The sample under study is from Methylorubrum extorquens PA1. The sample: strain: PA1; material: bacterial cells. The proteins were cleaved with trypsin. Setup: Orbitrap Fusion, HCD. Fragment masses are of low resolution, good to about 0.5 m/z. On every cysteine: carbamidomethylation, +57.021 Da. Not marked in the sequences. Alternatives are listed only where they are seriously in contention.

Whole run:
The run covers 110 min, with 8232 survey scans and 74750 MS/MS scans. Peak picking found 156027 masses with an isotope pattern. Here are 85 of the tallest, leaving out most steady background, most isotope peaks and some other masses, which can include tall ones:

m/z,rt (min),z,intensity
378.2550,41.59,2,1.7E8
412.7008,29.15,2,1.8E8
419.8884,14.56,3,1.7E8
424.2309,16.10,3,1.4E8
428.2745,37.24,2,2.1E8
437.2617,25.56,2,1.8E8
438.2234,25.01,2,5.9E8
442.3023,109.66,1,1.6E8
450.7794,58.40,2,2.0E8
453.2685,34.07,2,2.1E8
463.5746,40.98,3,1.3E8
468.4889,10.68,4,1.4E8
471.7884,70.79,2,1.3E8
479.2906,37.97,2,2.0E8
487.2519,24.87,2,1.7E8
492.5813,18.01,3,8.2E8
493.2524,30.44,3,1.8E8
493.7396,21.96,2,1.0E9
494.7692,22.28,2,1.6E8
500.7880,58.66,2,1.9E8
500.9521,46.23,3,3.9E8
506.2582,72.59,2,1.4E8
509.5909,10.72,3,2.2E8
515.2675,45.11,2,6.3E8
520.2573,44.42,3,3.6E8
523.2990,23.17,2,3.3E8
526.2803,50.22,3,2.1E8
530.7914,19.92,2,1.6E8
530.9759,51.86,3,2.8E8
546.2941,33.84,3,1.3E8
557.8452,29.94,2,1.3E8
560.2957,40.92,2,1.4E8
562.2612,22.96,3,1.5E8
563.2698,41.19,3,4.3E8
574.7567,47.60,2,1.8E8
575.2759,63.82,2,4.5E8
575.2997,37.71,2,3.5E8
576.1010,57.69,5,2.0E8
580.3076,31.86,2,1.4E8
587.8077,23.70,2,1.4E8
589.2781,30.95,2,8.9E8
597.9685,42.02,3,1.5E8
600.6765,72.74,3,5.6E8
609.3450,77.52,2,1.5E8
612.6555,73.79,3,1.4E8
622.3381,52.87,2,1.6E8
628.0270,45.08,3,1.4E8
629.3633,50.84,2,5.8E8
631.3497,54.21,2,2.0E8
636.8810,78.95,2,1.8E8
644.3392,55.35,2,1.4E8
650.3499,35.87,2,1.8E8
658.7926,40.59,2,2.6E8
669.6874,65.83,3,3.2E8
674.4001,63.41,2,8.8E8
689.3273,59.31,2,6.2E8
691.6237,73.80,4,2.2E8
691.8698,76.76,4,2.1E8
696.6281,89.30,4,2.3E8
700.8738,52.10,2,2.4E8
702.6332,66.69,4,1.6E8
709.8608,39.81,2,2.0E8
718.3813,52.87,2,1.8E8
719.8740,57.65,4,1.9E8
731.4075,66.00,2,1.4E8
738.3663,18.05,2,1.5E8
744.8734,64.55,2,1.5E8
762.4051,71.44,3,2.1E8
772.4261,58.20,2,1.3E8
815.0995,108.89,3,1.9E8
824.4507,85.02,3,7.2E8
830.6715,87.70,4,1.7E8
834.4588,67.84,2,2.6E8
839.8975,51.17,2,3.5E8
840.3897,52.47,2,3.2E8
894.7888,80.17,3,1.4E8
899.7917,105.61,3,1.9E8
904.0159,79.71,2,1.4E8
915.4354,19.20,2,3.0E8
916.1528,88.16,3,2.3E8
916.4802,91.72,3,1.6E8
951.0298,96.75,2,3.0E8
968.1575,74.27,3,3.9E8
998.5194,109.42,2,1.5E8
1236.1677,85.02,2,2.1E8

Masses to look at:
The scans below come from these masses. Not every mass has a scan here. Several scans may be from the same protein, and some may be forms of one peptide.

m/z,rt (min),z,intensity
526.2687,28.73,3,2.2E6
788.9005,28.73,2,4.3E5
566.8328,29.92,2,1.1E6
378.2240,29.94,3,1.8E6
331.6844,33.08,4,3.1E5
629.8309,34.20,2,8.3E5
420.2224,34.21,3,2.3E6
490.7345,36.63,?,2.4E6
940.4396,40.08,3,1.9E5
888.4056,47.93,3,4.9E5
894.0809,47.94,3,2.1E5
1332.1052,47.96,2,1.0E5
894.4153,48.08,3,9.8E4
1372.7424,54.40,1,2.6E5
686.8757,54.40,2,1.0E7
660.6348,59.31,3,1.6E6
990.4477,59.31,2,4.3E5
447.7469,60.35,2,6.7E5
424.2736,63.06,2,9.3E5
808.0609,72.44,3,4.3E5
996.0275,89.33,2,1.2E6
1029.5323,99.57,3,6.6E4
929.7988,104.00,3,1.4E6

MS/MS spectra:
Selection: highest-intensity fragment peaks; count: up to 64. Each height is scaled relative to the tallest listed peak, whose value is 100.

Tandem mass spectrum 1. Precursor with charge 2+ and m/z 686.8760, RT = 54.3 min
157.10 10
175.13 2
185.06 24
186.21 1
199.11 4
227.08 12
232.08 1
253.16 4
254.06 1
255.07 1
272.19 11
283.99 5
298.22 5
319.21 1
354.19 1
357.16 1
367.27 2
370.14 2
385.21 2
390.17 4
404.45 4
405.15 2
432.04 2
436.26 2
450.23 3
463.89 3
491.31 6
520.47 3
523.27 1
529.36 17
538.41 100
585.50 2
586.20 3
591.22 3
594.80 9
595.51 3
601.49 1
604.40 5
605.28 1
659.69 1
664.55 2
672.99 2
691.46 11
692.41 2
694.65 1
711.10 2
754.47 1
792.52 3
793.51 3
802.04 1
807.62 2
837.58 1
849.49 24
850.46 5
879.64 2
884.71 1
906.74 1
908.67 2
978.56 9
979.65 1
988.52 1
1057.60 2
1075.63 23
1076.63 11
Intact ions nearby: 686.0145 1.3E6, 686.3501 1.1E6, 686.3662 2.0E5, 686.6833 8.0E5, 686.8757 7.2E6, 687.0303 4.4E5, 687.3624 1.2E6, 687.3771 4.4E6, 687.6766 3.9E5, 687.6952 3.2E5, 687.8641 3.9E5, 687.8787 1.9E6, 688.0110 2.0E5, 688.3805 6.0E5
Annotation: 157.10 is a2 or y1-H2O; 175.13 is y1; 185.06 is b2; 298.22 is b3; 390.17 is y4; 491.31 is y5; 529.36 is y11-H2O^2; 538.41 is y11^2; 594.80 is y12^2; 604.40 is y6; 605.28 is y6+i; 691.46 is y7; 692.41 is y7+i; 792.52 is y8; 849.49 is y9; 850.46 is y9+i; 978.56 is y10; 979.65 is y10+i; 1075.63 is y11; 1076.63 is y11+i
Putative peptide: ALLPEGTSLTASGR [confident]
From: DUF4142 domain-containing protein (TK0001_0432, A0A2N9AI62, Methylorubrum extorquens)

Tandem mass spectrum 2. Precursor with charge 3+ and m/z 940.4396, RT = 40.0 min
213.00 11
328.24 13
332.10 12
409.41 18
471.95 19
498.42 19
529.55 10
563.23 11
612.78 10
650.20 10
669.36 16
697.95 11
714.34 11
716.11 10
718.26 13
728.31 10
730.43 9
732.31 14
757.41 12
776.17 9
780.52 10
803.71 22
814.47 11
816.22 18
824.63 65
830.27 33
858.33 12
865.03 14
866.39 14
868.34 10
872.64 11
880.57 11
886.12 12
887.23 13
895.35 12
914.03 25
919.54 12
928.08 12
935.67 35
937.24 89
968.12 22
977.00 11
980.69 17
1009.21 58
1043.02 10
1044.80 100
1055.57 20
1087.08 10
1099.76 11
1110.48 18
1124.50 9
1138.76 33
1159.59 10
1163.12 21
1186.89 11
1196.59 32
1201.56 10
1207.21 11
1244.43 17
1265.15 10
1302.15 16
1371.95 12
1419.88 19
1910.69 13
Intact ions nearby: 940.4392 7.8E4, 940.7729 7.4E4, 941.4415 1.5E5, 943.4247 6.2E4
Annotation: 563.23 is y10^2; 776.17 is y15^2; 803.71 is b8; 824.63 is y16^2; 830.27 is y25^3; 937.24 is y18^2; 980.69 is y19^2; 1009.21 is y20^2; 1044.80 is y21^2 or b11; 1110.48 is y22^2; 1138.76 is y23^2
Putative peptide: SEDPDGMAGSPQPGPSQGEVQTPAAPRR [probable]
From: tRNA threonylcarbamoyladenosine biosynthesis protein TsaE (Mchl_4895, B7KSJ2, Methylorubrum extorquens)

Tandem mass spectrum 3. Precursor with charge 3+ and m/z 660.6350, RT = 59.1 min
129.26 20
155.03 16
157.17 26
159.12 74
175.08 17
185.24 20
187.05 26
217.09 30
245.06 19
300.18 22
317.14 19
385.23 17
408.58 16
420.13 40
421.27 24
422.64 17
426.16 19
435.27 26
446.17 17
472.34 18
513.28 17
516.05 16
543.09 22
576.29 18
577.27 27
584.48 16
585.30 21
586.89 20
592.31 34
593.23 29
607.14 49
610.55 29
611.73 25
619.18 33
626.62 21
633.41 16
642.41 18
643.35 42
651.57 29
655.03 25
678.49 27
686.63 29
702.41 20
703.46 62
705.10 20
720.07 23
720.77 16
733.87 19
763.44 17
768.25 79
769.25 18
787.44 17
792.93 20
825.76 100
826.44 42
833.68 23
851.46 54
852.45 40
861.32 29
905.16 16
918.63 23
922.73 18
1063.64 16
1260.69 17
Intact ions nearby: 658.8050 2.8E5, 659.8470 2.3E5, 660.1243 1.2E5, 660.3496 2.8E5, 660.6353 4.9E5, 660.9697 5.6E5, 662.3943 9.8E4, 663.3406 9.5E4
Annotation: 157.17 is y1-H2O; 159.12 is W immonium; 175.08 is y1; 245.06 is y2-NH3; 420.13 is y4; 446.17 is b4; 592.31 is y6; 610.55 is y11^2; 655.03 is precursor-H2O^3; 702.41 is y7-H2O; 703.46 is y13^2; 768.25 is y14^2; 825.76 is y15^2; 851.46 is y8; 918.63 is y16^2; 1063.64 is y10; 1260.69 is b11
Putative peptide: SGWDEADRVLMQGDASSR [confident]
From: tRNA threonylcarbamoyladenosine biosynthesis protein TsaE (Mchl_4895, B7KSJ2, Methylorubrum extorquens)

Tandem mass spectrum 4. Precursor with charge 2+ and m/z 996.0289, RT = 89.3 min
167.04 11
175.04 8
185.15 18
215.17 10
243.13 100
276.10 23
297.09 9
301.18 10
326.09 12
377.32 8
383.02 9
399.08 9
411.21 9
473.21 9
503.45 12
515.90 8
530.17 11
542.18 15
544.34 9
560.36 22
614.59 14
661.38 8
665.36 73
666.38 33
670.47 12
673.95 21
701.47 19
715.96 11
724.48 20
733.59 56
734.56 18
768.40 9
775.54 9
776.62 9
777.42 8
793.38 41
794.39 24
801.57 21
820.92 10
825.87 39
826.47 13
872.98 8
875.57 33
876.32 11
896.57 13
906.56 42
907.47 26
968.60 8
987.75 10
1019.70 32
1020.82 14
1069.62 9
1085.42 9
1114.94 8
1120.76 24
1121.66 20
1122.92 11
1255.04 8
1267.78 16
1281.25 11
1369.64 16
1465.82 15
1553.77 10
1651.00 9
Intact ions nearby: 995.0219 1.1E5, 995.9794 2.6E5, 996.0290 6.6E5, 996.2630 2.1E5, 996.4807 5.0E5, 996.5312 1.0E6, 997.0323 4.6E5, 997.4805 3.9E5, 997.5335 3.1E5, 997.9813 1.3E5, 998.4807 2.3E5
Annotation: 175.04 is y1; 215.17 is a2; 243.13 is b2; 276.10 is y2; 411.21 is a4; 665.36 is y5; 666.38 is y5+i; 724.48 is b7; 733.59 is y12^2; 775.54 is y6-H2O; 793.38 is y6; 794.39 is y6+i; 825.87 is y14^2; 906.56 is y7; 907.47 is y7+i; 1019.70 is y8; 1020.82 is y8+i; 1120.76 is y9; 1121.66 is y9+i; 1267.78 is y10; 1465.82 is y12
Putative peptide: LEVPSPTFTLIQPYETR [confident]
From: tRNA threonylcarbamoyladenosine biosynthesis protein TsaE (Mchl_4895, B7KSJ2, Methylorubrum extorquens)

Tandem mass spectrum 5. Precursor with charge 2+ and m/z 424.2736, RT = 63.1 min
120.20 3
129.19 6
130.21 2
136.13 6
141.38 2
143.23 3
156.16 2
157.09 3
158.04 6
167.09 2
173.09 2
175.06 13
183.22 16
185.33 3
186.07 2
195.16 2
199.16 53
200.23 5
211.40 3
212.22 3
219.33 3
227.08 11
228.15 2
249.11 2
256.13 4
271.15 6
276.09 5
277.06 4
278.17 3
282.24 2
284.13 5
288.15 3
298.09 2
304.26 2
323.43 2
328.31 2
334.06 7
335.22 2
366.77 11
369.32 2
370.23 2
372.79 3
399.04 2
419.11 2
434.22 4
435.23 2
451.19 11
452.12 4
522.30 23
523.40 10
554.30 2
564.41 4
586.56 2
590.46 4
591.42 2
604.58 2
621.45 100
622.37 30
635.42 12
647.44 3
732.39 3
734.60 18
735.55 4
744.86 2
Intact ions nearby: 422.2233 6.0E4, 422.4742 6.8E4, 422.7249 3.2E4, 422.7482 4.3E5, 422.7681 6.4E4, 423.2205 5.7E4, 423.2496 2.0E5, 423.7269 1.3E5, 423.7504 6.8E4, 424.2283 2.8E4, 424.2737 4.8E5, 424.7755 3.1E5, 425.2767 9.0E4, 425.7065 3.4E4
Annotation: 157.09 is y1-H2O; 158.04 is y1-NH3; 175.06 is y1; 199.16 is a2; 227.08 is b2; 256.13 is a3; 271.15 is y2-NH3; 284.13 is b3; 288.15 is y2; 434.22 is y3-NH3; 451.19 is y3; 452.12 is y3+i; 621.45 is y5; 622.37 is y5+i; 734.60 is y6; 735.55 is y6+i
Putative peptide: LLGLYIR [confident]
From: tRNA threonylcarbamoyladenosine biosynthesis protein TsaE (Mchl_4895, B7KSJ2, Methylorubrum extorquens)

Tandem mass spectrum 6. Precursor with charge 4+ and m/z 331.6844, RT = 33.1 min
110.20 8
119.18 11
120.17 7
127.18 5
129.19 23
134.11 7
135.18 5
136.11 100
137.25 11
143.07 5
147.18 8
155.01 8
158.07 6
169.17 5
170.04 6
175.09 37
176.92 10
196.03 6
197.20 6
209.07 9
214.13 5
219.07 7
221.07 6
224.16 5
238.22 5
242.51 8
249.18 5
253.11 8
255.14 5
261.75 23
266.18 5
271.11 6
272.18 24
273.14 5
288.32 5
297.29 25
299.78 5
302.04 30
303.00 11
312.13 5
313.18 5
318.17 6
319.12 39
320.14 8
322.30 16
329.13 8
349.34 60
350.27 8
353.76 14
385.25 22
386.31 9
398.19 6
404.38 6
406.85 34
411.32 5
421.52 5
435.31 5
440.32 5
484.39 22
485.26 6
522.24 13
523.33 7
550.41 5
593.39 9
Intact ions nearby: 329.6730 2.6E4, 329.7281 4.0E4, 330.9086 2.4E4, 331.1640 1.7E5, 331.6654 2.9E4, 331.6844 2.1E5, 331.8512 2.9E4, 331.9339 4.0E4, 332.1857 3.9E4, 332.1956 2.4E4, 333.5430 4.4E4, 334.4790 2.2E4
Annotation: 110.20 is H immonium; 136.11 is Y immonium; 155.01 is b2-H2O; 175.09 is y1; 255.14 is y2-NH3; 261.75 is y4^2; 272.18 is y2; 297.29 is y5^2; 353.76 is y6^2; 385.25 is y3; 398.19 is b4; 435.31 is y7^2; 522.24 is y4; 593.39 is y5
Putative peptide: DGKPGYLAHLPR [confident]
From: tRNA threonylcarbamoyladenosine biosynthesis protein TsaE (Mchl_4895, B7KSJ2, Methylorubrum extorquens)

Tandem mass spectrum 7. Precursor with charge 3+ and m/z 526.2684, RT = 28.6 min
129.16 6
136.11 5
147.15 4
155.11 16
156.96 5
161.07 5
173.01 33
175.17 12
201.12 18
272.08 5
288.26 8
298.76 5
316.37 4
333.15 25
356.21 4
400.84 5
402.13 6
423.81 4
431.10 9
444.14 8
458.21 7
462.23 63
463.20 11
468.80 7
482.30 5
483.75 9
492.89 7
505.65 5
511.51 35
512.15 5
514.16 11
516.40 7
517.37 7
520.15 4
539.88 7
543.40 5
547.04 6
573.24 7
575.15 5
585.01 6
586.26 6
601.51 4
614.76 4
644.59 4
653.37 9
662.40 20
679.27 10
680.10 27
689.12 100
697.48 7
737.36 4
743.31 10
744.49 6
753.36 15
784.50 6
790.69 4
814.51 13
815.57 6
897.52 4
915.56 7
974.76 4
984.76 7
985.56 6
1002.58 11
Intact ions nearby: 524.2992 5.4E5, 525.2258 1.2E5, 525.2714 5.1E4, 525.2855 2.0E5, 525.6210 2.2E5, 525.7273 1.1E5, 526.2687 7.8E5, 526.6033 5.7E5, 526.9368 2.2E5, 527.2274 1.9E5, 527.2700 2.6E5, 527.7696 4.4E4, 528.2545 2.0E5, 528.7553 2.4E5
Annotation: 173.01 is a2; 175.17 is y1; 201.12 is b2; 272.08 is b3; 333.15 is y3; 462.23 is y4; 463.20 is y4+i; 653.37 is y12^2; 662.40 is y6; 680.10 is y13-H2O^2; 689.12 is y13^2; 743.31 is b7; 744.49 is b7+i; 753.36 is y14^2; 814.51 is b8; 815.57 is b8+i; 897.52 is b9-H2O; 915.56 is b9; 1002.58 is b10
Putative peptide: AEALRSDATSIEASR [confident]
From: DUF4142 domain-containing protein (TK0001_0432, A0A2N9AI62, Methylorubrum extorquens)

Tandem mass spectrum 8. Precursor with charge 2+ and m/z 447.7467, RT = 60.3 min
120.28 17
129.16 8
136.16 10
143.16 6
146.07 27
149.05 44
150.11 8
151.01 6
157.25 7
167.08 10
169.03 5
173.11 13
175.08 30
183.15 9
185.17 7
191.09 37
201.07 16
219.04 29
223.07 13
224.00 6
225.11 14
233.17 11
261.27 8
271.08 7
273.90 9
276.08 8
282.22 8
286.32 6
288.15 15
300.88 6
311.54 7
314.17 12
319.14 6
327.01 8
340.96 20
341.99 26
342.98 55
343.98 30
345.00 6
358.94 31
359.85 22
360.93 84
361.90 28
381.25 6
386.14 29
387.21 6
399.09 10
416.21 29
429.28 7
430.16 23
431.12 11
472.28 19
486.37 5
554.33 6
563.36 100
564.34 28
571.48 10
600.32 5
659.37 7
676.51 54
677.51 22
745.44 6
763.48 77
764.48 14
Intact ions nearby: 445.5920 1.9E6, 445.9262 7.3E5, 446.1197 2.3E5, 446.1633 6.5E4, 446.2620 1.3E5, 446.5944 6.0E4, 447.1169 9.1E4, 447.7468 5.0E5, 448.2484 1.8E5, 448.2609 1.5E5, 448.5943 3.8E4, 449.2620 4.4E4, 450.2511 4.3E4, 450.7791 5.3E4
Annotation: 175.08 is y1; 191.09 is a2; 201.07 is b2-H2O; 219.04 is b2; 271.08 is y2-NH3; 282.22 is y4^2; 288.15 is y2; 314.17 is b3-H2O; 416.21 is y3; 563.36 is y4; 564.34 is y4+i; 659.37 is y5-NH3; 676.51 is y5; 677.51 is y5+i; 745.44 is y6-H2O; 763.48 is y6; 764.48 is y6+i
Putative peptide: MSIFQIR [confident]
From: Uncharacterized protein (TK0001_1568, A0A2N9ALY6, Methylorubrum extorquens)

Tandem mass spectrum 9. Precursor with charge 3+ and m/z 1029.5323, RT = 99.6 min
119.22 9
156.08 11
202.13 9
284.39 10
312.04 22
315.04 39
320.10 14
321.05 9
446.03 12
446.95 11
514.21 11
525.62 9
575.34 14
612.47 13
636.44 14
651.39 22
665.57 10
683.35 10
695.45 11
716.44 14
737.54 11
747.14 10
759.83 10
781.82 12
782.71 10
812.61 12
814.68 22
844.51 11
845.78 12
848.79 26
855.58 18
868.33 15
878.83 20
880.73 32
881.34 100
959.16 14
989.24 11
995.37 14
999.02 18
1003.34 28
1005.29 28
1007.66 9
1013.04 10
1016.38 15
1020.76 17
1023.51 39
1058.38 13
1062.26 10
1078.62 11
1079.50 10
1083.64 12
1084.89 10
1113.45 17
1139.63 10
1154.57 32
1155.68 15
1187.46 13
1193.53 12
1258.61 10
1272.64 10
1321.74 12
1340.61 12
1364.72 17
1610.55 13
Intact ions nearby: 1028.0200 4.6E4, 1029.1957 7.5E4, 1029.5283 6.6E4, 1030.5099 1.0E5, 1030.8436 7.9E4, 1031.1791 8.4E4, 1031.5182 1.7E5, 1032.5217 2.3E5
Annotation: no ion series assigned
Putative peptide: no peptide assigned

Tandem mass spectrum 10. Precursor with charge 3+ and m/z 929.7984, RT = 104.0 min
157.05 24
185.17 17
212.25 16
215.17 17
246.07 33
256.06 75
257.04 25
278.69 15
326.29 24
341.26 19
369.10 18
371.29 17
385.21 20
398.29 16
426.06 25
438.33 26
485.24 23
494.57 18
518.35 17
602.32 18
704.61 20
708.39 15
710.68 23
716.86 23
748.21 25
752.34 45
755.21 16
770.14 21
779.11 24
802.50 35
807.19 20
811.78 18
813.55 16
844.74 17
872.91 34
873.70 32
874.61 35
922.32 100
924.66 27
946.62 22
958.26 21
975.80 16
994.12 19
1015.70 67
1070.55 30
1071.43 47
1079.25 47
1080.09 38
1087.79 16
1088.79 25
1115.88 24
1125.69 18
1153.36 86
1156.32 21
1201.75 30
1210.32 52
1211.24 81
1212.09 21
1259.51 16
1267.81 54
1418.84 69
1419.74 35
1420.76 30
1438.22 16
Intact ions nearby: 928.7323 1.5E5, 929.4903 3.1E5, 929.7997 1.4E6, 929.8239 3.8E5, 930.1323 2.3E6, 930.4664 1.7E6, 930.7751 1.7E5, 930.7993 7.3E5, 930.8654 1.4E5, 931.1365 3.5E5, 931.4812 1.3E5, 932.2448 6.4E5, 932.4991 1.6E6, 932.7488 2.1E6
Annotation: 157.05 is b2 or y1-H2O; 246.07 is y2; 256.06 is b3; 341.26 is a4; 602.32 is y5; 802.50 is y7; 807.19 is y15^2; 872.91 is y16^2; 874.61 is b8; 922.32 is y17^2; 958.26 is b18^2; 1079.25 is y20^2; 1087.79 is y10; 1210.32 is y22^2; 1418.84 is y13; 1419.74 is y13+i
Putative peptide: VGVIDFQDAVMGHPAYDVASLLQDAR [confident]
From: tRNA threonylcarbamoyladenosine biosynthesis protein TsaE (Mchl_4895, B7KSJ2, Methylorubrum extorquens)

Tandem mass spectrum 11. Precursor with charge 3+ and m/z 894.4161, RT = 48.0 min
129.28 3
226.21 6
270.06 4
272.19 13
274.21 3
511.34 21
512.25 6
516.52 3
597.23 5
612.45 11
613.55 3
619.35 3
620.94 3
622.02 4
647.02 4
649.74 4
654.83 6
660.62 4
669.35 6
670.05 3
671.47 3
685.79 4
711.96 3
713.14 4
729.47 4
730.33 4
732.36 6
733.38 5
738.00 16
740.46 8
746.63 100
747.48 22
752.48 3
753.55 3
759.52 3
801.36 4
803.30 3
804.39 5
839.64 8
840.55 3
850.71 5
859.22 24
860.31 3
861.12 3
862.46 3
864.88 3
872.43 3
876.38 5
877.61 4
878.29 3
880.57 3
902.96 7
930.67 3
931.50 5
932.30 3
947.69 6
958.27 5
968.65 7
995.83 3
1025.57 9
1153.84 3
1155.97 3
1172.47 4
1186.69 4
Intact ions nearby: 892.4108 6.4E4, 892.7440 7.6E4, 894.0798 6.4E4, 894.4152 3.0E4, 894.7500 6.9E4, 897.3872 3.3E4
Annotation: 272.19 is y2; 511.34 is y5; 512.25 is y5+i; 612.45 is y6; 613.55 is y6+i; 669.35 is y13^2; 740.46 is y7; 746.63 is y15^2; 801.36 is b8-H2O; 839.64 is y8; 840.55 is y8+i; 859.22 is y17^2; 876.38 is b9; 968.65 is y9; 1025.57 is y10
Putative peptide: SEDPDGM[+15.9949]AGSPQPGPSQGEVQTPAAPR with an M+2 precursor [likely]; or SEDPDGM[+15.9949]AGSPQ[+0.9840]PGPSQGEVQTPAAPR with an M+1 precursor [unlikely]
From: tRNA threonylcarbamoyladenosine biosynthesis protein TsaE (Mchl_4895, B7KSJ2, Methylorubrum extorquens)

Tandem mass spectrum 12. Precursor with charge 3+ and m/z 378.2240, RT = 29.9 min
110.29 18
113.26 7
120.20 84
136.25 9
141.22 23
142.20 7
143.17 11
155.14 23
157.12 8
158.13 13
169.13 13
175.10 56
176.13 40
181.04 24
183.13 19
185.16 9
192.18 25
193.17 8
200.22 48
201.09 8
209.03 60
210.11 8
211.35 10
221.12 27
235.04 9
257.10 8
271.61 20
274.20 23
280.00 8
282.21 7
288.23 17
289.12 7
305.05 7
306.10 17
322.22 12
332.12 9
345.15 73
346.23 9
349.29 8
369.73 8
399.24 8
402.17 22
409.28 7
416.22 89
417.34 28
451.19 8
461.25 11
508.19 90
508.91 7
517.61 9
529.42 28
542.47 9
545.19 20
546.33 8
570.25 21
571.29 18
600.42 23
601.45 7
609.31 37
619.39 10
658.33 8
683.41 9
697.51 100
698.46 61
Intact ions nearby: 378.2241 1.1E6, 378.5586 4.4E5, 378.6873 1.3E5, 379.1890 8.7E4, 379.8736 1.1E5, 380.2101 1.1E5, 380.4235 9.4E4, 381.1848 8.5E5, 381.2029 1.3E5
Annotation: 157.12 is y1-H2O; 158.13 is y1-NH3; 175.10 is y1; 200.22 is a2; 274.20 is y2; 282.21 is b3-NH3; 345.15 is y3; 349.29 is y7^2; 399.24 is y4-NH3; 416.22 is y4; 417.34 is y4+i; 529.42 is y5; 600.42 is y6; 601.45 is y6+i; 697.51 is y7
Putative peptide: NLAHPALAAVR [confident]
From: tRNA threonylcarbamoyladenosine biosynthesis protein TsaE (Mchl_4895, B7KSJ2, Methylorubrum extorquens)

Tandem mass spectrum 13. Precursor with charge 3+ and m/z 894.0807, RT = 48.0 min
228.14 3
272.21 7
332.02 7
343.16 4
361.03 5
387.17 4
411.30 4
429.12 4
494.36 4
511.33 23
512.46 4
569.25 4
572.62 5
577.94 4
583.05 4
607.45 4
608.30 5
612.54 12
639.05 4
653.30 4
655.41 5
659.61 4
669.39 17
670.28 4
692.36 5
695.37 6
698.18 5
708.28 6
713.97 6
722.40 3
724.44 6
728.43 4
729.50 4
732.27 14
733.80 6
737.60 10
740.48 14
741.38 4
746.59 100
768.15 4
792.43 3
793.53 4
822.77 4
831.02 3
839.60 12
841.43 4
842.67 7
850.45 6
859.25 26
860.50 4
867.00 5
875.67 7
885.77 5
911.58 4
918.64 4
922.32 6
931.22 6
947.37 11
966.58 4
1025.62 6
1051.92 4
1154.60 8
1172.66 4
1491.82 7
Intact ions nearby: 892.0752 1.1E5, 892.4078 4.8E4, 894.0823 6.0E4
Annotation: 272.21 is y2; 494.36 is y5-NH3; 511.33 is y5; 512.46 is y5+i; 612.54 is y6; 669.39 is y13^2; 722.40 is y7-H2O; 737.60 is y15-H2O^2; 740.48 is y7; 741.38 is y7+i; 746.59 is y15^2; 839.60 is y8; 859.25 is y17^2; 931.22 is y19^2; 966.58 is y20^2; 1025.62 is y10; 1491.82 is y15
Putative peptide: SEDPDGM[+15.9949]AGSPQPGPSQGEVQTPAAPR with an M+1 precursor [possible]; or SEDPDGMAGSP[+15.9949]QPGPSQGEVQTPAAPR with an M+1 precursor [unlikely]; or SEDPDGMAGSPQP[+15.9949]GPSQGEVQTPAAPR with an M+1 precursor [unlikely]
From: tRNA threonylcarbamoyladenosine biosynthesis protein TsaE (Mchl_4895, B7KSJ2, Methylorubrum extorquens)

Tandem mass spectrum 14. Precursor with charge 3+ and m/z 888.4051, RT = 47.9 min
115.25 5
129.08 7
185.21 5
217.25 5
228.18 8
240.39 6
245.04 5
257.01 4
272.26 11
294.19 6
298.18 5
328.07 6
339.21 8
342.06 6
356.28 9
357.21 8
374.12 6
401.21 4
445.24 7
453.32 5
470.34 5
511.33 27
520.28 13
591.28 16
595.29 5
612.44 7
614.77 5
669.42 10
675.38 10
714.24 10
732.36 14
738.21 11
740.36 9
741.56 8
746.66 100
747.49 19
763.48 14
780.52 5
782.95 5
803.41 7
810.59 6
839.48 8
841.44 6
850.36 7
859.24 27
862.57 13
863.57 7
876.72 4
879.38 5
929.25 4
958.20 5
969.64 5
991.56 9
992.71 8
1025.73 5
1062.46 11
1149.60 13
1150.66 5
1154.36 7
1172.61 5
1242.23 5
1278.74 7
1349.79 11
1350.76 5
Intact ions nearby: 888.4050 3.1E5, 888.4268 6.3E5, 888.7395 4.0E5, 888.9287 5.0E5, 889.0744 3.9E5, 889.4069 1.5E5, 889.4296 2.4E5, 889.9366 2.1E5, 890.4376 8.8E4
Compared with scan 2, this peptide measures about 156.10 Da lighter. The peaks in common include scan 2's b8. Moved by the same mass, divided by the ion's charge: that scan's y16^2 to 746.66 (y15^2 here), y18^2 to 859.24 (y17^2 here).
Annotation: 217.25 is b2; 272.26 is y2; 401.21 is a4; 511.33 is y5; 595.29 is y6-NH3; 612.44 is y6; 669.42 is y13^2; 714.24 is b7-H2O; 732.36 is b7; 740.36 is y7; 746.66 is y15^2; 803.41 is b8; 810.59 is y16^2; 839.48 is y8; 859.24 is y17^2; 1025.73 is y10; 1172.61 is b12
Putative peptide: SEDPDGMAGSPQPGPSQGEVQTPAAPR [confident]
From: tRNA threonylcarbamoyladenosine biosynthesis protein TsaE (Mchl_4895, B7KSJ2, Methylorubrum extorquens)

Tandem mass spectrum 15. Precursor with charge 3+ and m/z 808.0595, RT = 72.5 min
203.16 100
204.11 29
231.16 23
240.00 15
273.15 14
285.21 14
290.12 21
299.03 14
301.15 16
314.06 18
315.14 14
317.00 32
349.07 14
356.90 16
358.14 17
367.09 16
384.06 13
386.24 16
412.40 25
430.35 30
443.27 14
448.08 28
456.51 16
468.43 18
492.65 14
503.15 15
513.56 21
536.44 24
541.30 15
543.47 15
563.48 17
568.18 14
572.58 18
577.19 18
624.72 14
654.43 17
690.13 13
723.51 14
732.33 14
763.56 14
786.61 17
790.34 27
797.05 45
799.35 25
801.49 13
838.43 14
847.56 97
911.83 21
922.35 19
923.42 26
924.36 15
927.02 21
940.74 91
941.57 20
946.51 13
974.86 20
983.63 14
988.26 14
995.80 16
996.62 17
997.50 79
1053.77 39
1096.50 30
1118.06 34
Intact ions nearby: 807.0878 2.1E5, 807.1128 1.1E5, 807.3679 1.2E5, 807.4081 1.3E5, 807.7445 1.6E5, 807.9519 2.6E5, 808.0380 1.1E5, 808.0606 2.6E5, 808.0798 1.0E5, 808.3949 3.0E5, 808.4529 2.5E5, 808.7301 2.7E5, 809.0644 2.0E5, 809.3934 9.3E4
Annotation: 299.03 is b4-H2O; 317.00 is b4; 430.35 is b5 or y4-H2O; 448.08 is y4; 543.47 is b6; 624.72 is y11^2; 797.05 is y15^2; 838.43 is b16^2 or y16-H2O^2; 847.56 is y16^2; 940.74 is y17^2; 988.26 is b19^2 or y18-H2O^2; 1053.77 is y19^2
Putative peptide: TSGAILWTGSAEDERTALDAMAR [confident]
From: Uncharacterized protein (TK0001_1568, A0A2N9ALY6, Methylorubrum extorquens)

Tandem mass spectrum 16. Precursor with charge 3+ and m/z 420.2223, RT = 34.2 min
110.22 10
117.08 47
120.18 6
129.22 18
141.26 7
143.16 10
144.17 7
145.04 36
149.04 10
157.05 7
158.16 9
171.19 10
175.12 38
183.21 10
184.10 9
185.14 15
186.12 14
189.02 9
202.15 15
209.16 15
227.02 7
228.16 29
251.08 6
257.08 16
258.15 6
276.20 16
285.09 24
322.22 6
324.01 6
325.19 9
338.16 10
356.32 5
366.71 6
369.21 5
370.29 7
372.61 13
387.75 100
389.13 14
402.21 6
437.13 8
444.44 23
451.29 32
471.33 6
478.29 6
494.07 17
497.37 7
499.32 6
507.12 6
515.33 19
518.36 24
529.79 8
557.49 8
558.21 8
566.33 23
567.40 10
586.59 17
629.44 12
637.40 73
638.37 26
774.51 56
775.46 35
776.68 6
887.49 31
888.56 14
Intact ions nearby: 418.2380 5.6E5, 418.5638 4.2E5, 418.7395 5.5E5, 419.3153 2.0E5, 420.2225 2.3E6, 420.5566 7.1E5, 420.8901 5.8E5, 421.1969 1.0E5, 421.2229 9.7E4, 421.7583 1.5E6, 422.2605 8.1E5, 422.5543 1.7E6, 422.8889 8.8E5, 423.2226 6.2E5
Annotation: 110.22 is H immonium; 117.08 is a2; 145.04 is b2; 157.05 is y1-H2O; 158.16 is y1-NH3; 175.12 is y1; 202.15 is b3; 338.16 is y2; 387.75 is y6^2; 444.44 is y7^2; 451.29 is y3; 494.07 is y8^2; 529.79 is y9^2; 566.33 is y4; 567.40 is y4+i; 586.59 is y11^2; 637.40 is y5; 638.37 is y5+i; 774.51 is y6; 775.46 is y6+i; 887.49 is y7; 888.56 is y7+i
Putative peptide: SGGAVIHADLYR [confident]
From: tRNA threonylcarbamoyladenosine biosynthesis protein TsaE (Mchl_4895, B7KSJ2, Methylorubrum extorquens)

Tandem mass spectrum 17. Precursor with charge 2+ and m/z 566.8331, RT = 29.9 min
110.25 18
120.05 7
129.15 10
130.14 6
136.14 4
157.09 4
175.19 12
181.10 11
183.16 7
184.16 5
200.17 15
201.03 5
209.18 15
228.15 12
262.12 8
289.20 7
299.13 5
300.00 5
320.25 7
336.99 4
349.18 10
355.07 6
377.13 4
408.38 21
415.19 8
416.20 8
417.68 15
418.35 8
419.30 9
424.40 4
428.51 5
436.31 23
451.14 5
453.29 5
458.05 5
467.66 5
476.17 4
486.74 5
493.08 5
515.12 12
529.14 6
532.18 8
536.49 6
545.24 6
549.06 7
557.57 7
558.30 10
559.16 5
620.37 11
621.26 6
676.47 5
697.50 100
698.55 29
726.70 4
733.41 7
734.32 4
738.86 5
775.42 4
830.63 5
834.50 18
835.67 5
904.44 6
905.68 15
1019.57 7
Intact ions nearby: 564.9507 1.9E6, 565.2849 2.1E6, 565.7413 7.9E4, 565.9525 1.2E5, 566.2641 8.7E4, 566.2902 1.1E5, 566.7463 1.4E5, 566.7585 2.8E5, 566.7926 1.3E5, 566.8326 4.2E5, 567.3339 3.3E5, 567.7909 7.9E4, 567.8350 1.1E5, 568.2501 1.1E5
Same neutral mass as scan 12, in a different charge state and at about the same time. Recurring here: that scan's y1, y4, y7 and y7^2.
Annotation: 110.25 is H immonium; 157.09 is y1-H2O; 175.19 is y1; 200.17 is a2; 228.15 is b2; 299.13 is b3; 349.18 is y7^2; 408.38 is a4; 416.20 is y4; 417.68 is y8^2; 419.30 is b4-NH3; 436.31 is b4; 453.29 is y9^2; 697.50 is y7; 698.55 is y7+i; 834.50 is y8; 835.67 is y8+i; 905.68 is y9
Putative peptide: NLAHPALAAVR [confident]
From: tRNA threonylcarbamoyladenosine biosynthesis protein TsaE (Mchl_4895, B7KSJ2, Methylorubrum extorquens)

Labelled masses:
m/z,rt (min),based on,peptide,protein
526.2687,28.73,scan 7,AEALRSDATSIEASR,DUF4142 domain-containing protein (A0A2N9AI62)
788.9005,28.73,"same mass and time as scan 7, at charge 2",AEALRSDATSIEASR,DUF4142 domain-containing protein (A0A2N9AI62)
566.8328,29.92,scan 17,NLAHPALAAVR,tRNA threonylcarbamoyladenosine biosynthesis protein TsaE (B7KSJ2)
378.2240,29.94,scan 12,NLAHPALAAVR,tRNA threonylcarbamoyladenosine biosynthesis protein TsaE (B7KSJ2)
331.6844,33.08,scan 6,DGKPGYLAHLPR,tRNA threonylcarbamoyladenosine biosynthesis protein TsaE (B7KSJ2)
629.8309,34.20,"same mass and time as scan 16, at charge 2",SGGAVIHADLYR,tRNA threonylcarbamoyladenosine biosynthesis protein TsaE (B7KSJ2)
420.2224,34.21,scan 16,SGGAVIHADLYR,tRNA threonylcarbamoyladenosine biosynthesis protein TsaE (B7KSJ2)
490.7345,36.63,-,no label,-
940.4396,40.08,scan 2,SEDPDGMAGSPQPGPSQGEVQTPAAPRR,tRNA threonylcarbamoyladenosine biosynthesis protein TsaE (B7KSJ2)
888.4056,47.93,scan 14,SEDPDGMAGSPQPGPSQGEVQTPAAPR,tRNA threonylcarbamoyladenosine biosynthesis protein TsaE (B7KSJ2)
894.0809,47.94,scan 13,SEDPDGM[+15.9949]AGSPQPGPSQGEVQTPAAPR with an M+1 precursor (site uncertain),tRNA threonylcarbamoyladenosine biosynthesis protein TsaE (B7KSJ2)
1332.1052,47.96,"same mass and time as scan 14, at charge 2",SEDPDGMAGSPQPGPSQGEVQTPAAPR,tRNA threonylcarbamoyladenosine biosynthesis protein TsaE (B7KSJ2)
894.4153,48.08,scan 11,SEDPDGM[+15.9949]AGSPQPGPSQGEVQTPAAPR with an M+2 precursor (uncertain),tRNA threonylcarbamoyladenosine biosynthesis protein TsaE (B7KSJ2)
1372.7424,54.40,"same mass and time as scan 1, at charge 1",ALLPEGTSLTASGR,DUF4142 domain-containing protein (A0A2N9AI62)
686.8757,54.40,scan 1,ALLPEGTSLTASGR,DUF4142 domain-containing protein (A0A2N9AI62)
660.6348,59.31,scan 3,SGWDEADRVLMQGDASSR,tRNA threonylcarbamoyladenosine biosynthesis protein TsaE (B7KSJ2)
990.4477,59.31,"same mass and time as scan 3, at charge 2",SGWDEADRVLMQGDASSR,tRNA threonylcarbamoyladenosine biosynthesis protein TsaE (B7KSJ2)
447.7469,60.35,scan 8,MSIFQIR,Uncharacterized protein (A0A2N9ALY6)
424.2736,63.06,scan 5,LLGLYIR,tRNA threonylcarbamoyladenosine biosynthesis protein TsaE (B7KSJ2)
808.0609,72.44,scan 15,TSGAILWTGSAEDERTALDAMAR,Uncharacterized protein (A0A2N9ALY6)
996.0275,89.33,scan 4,LEVPSPTFTLIQPYETR,tRNA threonylcarbamoyladenosine biosynthesis protein TsaE (B7KSJ2)
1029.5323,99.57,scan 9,no label,-
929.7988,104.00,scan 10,VGVIDFQDAVMGHPAYDVASLLQDAR,tRNA threonylcarbamoyladenosine biosynthesis protein TsaE (B7KSJ2)

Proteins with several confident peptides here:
- Scans 1 and 7: 2 peptides of DUF4142 domain-containing protein (TK0001_0432, A0A2N9AI62, Methylorubrum extorquens). These scans cover residues 48-62 and 90-103 of its 238 residues.
- Scans 2, 3, 4, 5, 6, 10, 11, 12, 13, 14, 16 and 17: 9 peptides of tRNA threonylcarbamoyladenosine biosynthesis protein TsaE (Mchl_4895, B7KSJ2, Methylorubrum extorquens). These scans cover residues 2-29, 86-114, 193-210, 409-434, 445-451, 491-502 and 510-520 of its 542 residues.
- Scans 8 and 15: 2 peptides of Uncharacterized protein (TK0001_1568, A0A2N9ALY6, Methylorubrum extorquens). These scans cover residues 1-7 and 10-32 of its 60 residues.